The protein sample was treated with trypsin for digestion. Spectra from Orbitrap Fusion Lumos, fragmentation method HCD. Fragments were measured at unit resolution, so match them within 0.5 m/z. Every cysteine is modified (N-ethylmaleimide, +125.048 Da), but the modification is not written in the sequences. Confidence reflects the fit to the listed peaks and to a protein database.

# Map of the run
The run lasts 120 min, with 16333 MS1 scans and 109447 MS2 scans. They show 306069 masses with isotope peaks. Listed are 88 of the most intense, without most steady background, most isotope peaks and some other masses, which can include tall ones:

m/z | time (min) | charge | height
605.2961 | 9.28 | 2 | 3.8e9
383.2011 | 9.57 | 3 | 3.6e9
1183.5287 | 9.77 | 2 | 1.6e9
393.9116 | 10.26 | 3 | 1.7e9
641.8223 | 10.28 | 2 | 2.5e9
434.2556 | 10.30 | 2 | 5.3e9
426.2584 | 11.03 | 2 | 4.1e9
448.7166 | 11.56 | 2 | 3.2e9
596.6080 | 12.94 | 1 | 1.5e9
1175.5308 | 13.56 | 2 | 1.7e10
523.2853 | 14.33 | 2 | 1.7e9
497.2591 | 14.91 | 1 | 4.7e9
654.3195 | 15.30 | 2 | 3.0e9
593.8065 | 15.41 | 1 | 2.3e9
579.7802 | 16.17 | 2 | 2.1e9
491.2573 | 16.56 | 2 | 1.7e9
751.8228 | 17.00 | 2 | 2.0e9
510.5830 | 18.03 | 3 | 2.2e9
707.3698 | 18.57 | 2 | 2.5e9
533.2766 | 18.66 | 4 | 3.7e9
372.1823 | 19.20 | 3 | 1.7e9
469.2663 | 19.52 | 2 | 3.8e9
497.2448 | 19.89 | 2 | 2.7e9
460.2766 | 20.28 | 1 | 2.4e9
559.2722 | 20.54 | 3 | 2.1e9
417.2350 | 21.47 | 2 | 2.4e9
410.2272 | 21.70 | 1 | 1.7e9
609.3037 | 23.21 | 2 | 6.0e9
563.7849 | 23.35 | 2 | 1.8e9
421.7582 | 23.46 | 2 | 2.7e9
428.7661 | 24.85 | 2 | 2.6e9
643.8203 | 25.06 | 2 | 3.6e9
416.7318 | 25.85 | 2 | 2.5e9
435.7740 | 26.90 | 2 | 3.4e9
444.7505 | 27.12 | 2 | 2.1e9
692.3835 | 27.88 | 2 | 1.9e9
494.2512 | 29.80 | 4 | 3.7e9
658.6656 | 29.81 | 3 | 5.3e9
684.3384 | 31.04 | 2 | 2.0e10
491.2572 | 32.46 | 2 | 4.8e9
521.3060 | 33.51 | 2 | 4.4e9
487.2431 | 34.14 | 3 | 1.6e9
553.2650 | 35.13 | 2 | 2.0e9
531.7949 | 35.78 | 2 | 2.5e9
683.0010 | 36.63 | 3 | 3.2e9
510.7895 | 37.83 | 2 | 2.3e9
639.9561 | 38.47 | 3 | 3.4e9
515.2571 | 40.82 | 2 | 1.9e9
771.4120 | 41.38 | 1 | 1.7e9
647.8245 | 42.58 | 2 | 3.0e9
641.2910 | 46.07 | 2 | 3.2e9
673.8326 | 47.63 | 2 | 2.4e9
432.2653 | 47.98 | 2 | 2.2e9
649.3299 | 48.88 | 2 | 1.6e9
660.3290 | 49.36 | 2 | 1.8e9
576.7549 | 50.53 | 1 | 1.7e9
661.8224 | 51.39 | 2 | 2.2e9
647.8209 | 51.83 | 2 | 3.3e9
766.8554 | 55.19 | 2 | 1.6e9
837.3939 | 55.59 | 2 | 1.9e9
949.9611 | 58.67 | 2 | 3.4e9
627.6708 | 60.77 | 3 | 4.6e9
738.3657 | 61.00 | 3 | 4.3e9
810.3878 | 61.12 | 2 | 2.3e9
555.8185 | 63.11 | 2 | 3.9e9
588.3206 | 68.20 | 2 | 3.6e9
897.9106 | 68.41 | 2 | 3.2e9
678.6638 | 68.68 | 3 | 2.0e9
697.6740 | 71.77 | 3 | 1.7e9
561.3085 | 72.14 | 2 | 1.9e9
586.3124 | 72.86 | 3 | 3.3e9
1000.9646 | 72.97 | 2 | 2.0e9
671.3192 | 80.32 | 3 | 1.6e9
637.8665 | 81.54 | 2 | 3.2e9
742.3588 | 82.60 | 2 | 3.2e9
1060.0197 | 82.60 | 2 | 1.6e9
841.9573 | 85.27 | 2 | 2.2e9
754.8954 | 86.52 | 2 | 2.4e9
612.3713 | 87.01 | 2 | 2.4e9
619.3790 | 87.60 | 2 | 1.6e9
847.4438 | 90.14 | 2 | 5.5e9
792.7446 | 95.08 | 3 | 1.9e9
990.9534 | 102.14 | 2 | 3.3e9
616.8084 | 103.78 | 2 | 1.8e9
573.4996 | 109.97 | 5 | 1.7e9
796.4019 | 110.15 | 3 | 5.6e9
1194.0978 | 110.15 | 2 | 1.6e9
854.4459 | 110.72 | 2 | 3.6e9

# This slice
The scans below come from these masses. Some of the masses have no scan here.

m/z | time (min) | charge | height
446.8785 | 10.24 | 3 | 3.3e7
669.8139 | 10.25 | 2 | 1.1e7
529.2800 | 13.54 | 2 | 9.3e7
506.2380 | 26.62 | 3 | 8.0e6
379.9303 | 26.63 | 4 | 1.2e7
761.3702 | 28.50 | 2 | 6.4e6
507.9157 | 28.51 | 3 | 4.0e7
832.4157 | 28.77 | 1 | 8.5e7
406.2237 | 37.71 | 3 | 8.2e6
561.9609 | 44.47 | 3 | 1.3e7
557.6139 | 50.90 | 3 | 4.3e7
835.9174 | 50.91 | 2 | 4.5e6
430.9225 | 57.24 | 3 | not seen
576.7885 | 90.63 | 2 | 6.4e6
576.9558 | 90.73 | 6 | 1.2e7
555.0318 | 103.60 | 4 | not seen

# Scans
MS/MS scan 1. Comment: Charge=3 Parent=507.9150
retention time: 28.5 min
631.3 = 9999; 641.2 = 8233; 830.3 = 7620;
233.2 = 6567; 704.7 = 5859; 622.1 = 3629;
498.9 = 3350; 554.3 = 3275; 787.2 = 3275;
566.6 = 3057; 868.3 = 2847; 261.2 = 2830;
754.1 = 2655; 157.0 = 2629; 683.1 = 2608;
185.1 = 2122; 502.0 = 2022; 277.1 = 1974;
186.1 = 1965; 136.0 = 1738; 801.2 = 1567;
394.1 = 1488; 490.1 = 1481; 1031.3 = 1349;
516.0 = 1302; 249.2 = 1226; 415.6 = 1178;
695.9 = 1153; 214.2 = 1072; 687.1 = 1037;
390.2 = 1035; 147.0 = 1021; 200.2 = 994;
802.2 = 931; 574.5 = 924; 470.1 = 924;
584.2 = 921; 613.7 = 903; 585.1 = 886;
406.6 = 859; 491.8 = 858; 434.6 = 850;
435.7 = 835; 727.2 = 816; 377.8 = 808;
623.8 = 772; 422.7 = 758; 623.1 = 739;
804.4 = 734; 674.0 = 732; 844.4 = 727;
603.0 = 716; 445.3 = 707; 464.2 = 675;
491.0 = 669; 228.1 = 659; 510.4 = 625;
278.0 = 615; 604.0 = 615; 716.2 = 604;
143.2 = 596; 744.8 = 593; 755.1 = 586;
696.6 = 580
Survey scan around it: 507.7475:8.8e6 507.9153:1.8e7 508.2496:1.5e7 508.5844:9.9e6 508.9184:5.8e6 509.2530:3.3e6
Shortlist: {"LFETYNIGGHNEK": 0.99}
Fragment ions: imm(Y) = 136.0 | y1+ = 147.0 | b2+ = 261.2 | y7++ = 377.8 | y3+ or b3+ = 390.2 | y8++ = 434.6 | b8++ or y12+++ = 470.1 | precursor-H2O+++ = 502.0 | y9++ = 516.0 | y10++ or b10++ = 566.6 | y5+ = 584.2 | y11-H2O++ = 622.1 | b11++ = 623.8 | y11++ = 631.3 | y6+ = 641.2 | y12-H2O++ = 695.9 | y12++ = 704.7 | y7+ = 754.1 | y7+ isotope = 755.1 | y8+ = 868.3 | y9+ = 1031.3

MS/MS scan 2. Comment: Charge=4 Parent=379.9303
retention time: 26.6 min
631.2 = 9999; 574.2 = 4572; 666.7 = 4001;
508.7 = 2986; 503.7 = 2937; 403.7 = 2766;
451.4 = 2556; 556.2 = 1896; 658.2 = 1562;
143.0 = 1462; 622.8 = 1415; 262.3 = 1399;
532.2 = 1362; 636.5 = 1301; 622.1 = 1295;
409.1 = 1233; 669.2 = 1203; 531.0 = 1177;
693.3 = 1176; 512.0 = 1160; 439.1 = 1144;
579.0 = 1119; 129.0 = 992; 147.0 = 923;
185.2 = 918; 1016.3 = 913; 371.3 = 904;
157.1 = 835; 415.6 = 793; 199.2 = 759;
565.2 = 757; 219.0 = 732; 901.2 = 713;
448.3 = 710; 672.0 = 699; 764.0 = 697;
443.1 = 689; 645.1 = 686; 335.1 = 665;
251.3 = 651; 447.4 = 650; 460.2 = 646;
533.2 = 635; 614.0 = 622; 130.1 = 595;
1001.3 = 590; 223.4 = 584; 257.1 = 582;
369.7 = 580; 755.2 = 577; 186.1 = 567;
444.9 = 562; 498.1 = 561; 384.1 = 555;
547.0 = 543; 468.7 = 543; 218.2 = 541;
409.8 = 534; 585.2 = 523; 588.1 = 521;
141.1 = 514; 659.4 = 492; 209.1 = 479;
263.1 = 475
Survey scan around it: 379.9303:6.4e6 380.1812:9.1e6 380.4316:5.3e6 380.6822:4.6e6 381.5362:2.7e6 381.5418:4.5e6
Shortlist: {"IAANMDHAHFFDK": 0.99}
Fragment ions: y1-H2O+ = 129.0 | y1+ = 147.0 | a2+ = 157.1 | b2+ = 185.2 | y2+ = 262.3 | b8-H2O++ = 403.7 | y3+ = 409.1 | y7++ = 451.4 | y8++ = 508.7 | y4+ = 556.2 | y9++ = 574.2 | y10++ = 631.2 | y11++ = 666.7 | y5+ = 693.3 | y7+ = 901.2 | y8+ = 1016.3

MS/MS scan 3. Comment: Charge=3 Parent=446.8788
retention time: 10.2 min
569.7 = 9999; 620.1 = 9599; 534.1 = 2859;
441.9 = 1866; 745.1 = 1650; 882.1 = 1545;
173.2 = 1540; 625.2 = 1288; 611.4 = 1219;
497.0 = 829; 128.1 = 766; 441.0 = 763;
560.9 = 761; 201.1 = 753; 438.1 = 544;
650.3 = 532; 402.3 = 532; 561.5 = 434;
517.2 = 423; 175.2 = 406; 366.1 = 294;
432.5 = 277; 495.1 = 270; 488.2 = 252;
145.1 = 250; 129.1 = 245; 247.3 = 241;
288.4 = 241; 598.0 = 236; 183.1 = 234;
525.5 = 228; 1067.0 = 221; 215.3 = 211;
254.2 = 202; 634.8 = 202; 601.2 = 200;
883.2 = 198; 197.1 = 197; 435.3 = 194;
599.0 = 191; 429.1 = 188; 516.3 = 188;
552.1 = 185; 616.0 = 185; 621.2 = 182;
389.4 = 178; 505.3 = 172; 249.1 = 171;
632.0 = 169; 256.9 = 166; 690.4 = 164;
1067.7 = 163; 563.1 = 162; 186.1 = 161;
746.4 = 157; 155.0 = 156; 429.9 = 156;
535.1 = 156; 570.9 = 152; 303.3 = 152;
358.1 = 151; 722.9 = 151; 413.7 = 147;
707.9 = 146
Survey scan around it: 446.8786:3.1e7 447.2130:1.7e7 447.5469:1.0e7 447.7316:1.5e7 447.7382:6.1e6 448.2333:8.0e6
Shortlist: {"VTAGQHCDNLR": 0.99}
Fragment ions: a2+ = 173.2 | y1+ = 175.2 | b2-H2O+ = 183.1 | b2+ = 201.1 | b3-H2O+ = 254.2 | y3+ = 402.3 | precursor-H2O+++ = 441.0 | y6++ = 441.9 | y7-H2O++ or y7-NH3++ = 497.0 | y4+ = 517.2 | y8++ = 534.1 | y9-H2O++ = 560.9 | y9++ = 569.7 | y10-H2O++ = 611.4 | y10++ = 620.1 | y5+ = 745.1 | y6+ = 882.1 | y6+ isotope = 883.2

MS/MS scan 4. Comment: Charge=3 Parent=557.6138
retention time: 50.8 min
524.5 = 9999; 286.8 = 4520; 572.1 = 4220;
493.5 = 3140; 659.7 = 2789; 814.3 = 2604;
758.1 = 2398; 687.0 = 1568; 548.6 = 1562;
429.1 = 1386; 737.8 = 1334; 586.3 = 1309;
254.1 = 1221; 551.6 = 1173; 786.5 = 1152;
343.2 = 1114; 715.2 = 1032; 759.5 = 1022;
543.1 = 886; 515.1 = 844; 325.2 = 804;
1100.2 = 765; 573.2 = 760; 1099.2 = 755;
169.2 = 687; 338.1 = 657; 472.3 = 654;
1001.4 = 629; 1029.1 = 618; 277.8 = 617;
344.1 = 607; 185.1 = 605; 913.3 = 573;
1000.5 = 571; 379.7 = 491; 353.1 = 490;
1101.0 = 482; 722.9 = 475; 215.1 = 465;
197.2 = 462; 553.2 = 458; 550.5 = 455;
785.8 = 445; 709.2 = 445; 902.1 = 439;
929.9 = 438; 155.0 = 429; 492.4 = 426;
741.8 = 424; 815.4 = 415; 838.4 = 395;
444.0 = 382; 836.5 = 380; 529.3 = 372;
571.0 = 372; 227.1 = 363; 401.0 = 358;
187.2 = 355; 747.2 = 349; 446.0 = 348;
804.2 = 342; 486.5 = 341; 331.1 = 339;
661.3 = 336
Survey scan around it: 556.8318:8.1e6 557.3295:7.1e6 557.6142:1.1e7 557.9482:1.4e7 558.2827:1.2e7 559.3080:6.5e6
Shortlist: {"VPGVFAAGDVADPHYR": 0.99}
Fragment ions: b3+ = 254.1 | y4++ = 286.8 | b4+ = 353.1 | y7++ = 429.1 | y9++ = 515.1 | y15+++ = 524.5 | a6+ = 543.1 | precursor-H2O+++ = 551.6 | b6+ = 571.0 | y4+ = 572.1 | y4+ isotope = 573.2 | y11++ = 586.3 | y12++ = 659.7 | y5+ = 687.0 | y13++ = 709.2 | y14++ = 737.8 | y6+ = 758.1 | y15++ = 786.5 | b9+ = 814.3 | b9+ isotope = 815.4 | b10+ = 913.3 | y9+ = 1029.1 | b12+ = 1099.2 | y10+ = 1100.2 | y10+ isotope = 1101.0

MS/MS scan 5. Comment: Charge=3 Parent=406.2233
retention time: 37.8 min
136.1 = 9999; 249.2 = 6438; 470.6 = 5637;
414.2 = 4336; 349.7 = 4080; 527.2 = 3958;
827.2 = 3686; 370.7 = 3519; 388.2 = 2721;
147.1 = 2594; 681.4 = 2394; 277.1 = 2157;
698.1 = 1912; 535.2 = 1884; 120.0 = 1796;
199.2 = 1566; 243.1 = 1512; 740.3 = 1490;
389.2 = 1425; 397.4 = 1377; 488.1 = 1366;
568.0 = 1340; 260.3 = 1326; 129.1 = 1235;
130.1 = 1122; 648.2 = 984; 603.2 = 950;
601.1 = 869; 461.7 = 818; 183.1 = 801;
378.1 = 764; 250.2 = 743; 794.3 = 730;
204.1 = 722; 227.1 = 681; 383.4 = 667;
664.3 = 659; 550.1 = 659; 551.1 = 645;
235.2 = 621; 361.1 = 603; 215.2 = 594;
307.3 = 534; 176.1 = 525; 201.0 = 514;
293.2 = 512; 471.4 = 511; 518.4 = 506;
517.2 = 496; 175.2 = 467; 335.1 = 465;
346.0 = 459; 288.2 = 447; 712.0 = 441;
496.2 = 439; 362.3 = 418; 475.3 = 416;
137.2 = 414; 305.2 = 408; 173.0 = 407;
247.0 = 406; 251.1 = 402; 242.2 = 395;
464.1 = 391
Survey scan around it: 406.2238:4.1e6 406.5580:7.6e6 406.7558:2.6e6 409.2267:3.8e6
Shortlist: {"YLISHDDLIK": 0.99}
Fragment ions: y1-H2O+ = 129.1 | imm(Y) = 136.1 | y1+ = 147.1 | y2-NH3+ = 243.1 | a2+ = 249.2 | y2+ = 260.3 | b2+ = 277.1 | y6++ = 370.7 | y7++ = 414.2 | y8-H2O++ = 461.7 | y8++ = 470.6 | y4+ = 488.1 | y9++ = 527.2 | y5+ = 603.2 | y6+ = 740.3 | y7+ = 827.2

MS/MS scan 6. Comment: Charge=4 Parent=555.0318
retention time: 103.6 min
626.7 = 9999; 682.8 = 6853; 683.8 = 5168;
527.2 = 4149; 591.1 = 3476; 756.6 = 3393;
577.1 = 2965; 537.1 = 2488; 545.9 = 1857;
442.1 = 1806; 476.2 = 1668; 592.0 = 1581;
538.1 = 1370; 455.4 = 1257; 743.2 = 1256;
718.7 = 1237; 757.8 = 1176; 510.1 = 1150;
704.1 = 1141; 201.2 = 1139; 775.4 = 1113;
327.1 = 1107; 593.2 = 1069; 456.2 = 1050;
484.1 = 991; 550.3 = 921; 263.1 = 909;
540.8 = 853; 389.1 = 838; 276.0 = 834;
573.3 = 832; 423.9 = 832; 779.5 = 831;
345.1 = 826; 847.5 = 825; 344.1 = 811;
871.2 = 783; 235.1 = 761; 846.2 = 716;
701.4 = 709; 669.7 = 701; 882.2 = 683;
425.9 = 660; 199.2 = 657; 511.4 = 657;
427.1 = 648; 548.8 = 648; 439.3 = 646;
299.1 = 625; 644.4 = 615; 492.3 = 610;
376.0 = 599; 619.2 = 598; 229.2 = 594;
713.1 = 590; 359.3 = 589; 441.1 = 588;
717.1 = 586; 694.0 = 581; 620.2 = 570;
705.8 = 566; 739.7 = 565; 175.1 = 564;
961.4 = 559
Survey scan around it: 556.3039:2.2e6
Shortlist: {"RMVECGHDVVIFLDSITR with an M+2 precursor": 0.99}
Fragment ions: y1+ = 175.1 | y2+ = 276.0 | y3+ = 389.1 | y4+ = 476.2 | b8++ = 527.2 | b9++ = 577.1 | y5+ = 591.1 | y5+ isotope = 592.0 | b10++ = 626.7 | b11++ = 682.8 | y6+ = 704.1 | b12++ = 756.6

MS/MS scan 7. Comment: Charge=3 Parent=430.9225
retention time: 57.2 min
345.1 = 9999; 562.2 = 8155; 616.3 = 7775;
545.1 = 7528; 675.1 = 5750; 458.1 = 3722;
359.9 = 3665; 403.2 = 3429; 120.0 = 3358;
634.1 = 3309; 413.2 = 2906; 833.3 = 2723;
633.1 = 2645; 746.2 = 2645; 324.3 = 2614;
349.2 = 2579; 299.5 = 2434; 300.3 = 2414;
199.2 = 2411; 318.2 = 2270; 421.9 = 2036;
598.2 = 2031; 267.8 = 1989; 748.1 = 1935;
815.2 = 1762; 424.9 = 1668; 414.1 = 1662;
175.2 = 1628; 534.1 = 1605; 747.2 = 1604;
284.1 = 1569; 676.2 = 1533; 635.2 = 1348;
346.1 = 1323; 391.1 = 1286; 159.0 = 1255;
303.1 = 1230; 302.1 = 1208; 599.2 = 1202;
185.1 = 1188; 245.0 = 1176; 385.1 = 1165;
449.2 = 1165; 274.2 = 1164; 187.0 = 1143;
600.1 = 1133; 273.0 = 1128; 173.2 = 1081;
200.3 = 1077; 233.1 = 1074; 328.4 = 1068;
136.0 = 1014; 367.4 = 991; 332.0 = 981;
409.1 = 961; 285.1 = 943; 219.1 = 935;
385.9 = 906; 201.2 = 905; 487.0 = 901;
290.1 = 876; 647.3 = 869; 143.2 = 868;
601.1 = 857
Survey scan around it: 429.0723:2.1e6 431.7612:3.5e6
Shortlist: {"YRELIASLGLR": 0.99}
Fragment ions: y3++ = 173.2 | y5++ = 273.0 | y3+ = 345.1 | y8++ = 421.9 | precursor-H2O+++ = 424.9 | b3+ = 449.2 | y4+ = 458.1 | y5+ = 545.1 | b4+ = 562.2 | y6+ = 616.3 | b5+ = 675.1 | b5+ isotope = 676.2 | b6+ = 746.2 | b6+ isotope = 747.2 | b7+ = 833.3

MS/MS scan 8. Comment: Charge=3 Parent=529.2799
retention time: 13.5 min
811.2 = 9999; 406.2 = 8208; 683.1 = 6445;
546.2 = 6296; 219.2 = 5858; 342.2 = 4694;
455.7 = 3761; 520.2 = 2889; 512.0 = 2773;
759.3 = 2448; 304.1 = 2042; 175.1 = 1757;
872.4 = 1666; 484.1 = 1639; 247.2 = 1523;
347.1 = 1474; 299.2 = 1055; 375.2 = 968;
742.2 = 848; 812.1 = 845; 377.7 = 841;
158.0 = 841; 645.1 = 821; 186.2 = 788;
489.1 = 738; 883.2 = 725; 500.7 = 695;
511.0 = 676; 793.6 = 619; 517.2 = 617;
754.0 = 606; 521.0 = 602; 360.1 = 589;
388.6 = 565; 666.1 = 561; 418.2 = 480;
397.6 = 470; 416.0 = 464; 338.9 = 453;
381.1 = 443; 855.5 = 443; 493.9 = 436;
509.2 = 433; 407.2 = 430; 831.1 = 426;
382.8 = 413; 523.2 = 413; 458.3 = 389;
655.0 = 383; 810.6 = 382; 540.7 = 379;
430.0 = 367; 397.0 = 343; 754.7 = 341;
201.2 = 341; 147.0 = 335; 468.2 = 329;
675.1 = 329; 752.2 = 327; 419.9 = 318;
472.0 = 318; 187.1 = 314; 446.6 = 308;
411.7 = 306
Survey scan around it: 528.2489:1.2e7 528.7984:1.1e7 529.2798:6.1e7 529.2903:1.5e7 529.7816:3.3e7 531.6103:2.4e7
Shortlist: {"EGKNVFVGAHGNSIR with an M+1 precursor": 0.99}
Fragment ions: b3++ or y1-NH3+ = 158.0 | y1+ = 175.1 | y9+++ = 304.1 | y6++ = 342.2 | b10+++ or y10-H2O+++ = 347.1 | y3+ = 375.2 | y7++ = 377.7 | y8++ = 406.2 | y9++ = 455.7 | y4+ = 489.1 | b10++ or y10-H2O++ = 520.2 | y5+ = 546.2 | b6+ = 675.1 | y6+ = 683.1 | y8+ = 811.2 | y8+ isotope = 812.1

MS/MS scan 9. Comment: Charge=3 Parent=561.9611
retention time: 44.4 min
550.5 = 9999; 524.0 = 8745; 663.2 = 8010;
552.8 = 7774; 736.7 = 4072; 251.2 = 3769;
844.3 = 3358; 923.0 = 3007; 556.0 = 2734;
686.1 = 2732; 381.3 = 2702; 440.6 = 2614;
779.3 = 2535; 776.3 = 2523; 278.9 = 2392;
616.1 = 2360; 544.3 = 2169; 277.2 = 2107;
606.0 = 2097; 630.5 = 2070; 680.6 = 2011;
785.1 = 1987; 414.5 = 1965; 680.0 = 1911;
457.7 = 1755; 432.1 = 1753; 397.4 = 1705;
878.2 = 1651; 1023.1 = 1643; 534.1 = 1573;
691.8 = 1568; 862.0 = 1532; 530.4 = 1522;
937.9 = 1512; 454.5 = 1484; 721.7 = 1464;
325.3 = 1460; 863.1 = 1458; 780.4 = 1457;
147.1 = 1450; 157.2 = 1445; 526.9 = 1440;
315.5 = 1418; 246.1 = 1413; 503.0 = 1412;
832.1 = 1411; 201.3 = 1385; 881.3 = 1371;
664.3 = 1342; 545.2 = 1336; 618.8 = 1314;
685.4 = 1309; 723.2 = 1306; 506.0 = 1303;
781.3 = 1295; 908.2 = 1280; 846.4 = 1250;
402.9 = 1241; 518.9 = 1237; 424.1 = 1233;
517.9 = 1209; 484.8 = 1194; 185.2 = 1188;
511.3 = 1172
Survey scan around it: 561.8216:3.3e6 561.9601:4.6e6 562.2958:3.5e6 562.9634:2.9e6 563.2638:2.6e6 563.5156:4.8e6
Shortlist: {"NPIVAHEFLGSSVEGK": 0.99}
Fragment ions: y1+ = 147.1 | b7++ = 381.3 | b4+ = 424.1 | y4+ = 432.1 | b8++ = 454.5 | b9++ = 511.3 | y15+++ = 524.0 | y10++ = 526.9 | precursor-H2O+++ = 556.0 | y6+ = 606.0 | y12++ = 630.5 | y7+ = 663.2 | y7+ isotope = 664.3 | y14++ = 736.7 | y8+ or y15-H2O++ = 776.3 | y15++ = 785.1 | b8+ = 908.2 | y9+ = 923.0

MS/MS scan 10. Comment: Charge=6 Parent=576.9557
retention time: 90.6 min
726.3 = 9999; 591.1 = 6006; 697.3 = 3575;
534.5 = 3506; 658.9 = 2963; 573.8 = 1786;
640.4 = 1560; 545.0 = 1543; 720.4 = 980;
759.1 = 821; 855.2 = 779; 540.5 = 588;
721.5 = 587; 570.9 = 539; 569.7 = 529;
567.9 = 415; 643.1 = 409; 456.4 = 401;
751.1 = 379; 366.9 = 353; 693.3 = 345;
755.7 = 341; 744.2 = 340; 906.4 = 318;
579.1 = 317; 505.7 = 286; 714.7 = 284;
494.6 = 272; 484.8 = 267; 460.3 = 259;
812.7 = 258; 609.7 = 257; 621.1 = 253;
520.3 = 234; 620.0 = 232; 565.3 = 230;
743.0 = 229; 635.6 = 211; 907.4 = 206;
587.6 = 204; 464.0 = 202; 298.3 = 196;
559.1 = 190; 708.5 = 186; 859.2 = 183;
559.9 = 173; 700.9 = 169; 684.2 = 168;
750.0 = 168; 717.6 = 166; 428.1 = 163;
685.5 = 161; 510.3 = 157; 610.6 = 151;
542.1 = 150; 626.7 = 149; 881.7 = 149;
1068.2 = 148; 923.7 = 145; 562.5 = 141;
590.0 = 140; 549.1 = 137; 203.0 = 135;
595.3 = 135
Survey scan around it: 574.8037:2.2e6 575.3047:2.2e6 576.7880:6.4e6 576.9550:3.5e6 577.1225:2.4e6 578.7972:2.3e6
Shortlist: {"AHDSALHMFGLVSDGGVHSHNEHIYGLLELAK with an M+2 precursor": 0.95}
Fragment ions: b7++ = 366.9 | y4+ = 460.3 | b9++ = 505.7 | b10++ = 534.5 | precursor-H2O^6 = 573.8 | b11++ = 591.1 | b12++ or b19+++ = 640.4 | y18+++ = 658.9 | y19+++ = 697.3 | y20-H2O+++ or y20-NH3+++ = 720.4 | y20+++ = 726.3 | y21+++ = 759.1

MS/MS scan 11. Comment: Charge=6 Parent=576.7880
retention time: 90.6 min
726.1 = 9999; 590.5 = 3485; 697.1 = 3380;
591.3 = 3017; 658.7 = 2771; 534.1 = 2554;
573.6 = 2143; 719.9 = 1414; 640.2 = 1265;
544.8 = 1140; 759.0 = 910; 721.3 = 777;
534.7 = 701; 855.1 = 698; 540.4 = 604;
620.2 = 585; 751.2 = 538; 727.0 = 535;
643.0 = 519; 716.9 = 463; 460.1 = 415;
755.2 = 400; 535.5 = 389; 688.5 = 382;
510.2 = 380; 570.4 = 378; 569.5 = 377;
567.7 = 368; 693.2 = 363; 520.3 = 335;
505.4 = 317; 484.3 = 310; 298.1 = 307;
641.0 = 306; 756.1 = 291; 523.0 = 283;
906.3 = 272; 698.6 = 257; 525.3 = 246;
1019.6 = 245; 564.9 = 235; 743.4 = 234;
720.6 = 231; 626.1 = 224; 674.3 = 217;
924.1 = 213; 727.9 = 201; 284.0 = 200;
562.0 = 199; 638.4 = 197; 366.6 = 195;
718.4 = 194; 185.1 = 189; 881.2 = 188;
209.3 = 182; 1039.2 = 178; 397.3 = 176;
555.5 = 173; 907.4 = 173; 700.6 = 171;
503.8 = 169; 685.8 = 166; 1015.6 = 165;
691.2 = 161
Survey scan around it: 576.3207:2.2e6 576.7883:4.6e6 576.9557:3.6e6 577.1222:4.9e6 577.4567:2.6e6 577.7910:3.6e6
Shortlist: {"AHDSALHMFGLVSDGGVHSHNEHIYGLLELAK with an M+1 precursor": 0.95}
Fragment ions: b6++ = 298.1 | b10++ = 534.1 | b11++ = 590.5 | y18+++ = 658.7 | y19+++ = 697.1 | y20+++ = 726.1 | y7+ = 743.4 | y21+++ = 759.0 | y9+ = 1019.6

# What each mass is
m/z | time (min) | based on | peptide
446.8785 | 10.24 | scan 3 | VTAGQHCDNLR
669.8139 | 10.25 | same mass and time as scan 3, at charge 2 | VTAGQHCDNLR
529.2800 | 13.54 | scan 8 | EGKNVFVGAHGNSIR with an M+1 precursor
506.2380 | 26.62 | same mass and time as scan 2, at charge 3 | IAANMDHAHFFDK
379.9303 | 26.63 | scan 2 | IAANMDHAHFFDK
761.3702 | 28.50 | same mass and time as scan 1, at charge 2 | LFETYNIGGHNEK
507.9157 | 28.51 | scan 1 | LFETYNIGGHNEK
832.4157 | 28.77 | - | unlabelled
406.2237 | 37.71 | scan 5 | YLISHDDLIK
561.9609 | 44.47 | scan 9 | NPIVAHEFLGSSVEGK
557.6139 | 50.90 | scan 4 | VPGVFAAGDVADPHYR
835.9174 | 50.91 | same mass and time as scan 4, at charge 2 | VPGVFAAGDVADPHYR
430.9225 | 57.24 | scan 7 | YRELIASLGLR
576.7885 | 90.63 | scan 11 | AHDSALHMFGLVSDGGVHSHNEHIYGLLELAK with an M+1 precursor
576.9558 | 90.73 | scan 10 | AHDSALHMFGLVSDGGVHSHNEHIYGLLELAK with an M+2 precursor
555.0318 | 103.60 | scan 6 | RMVECGHDVVIFLDSITR with an M+2 precursor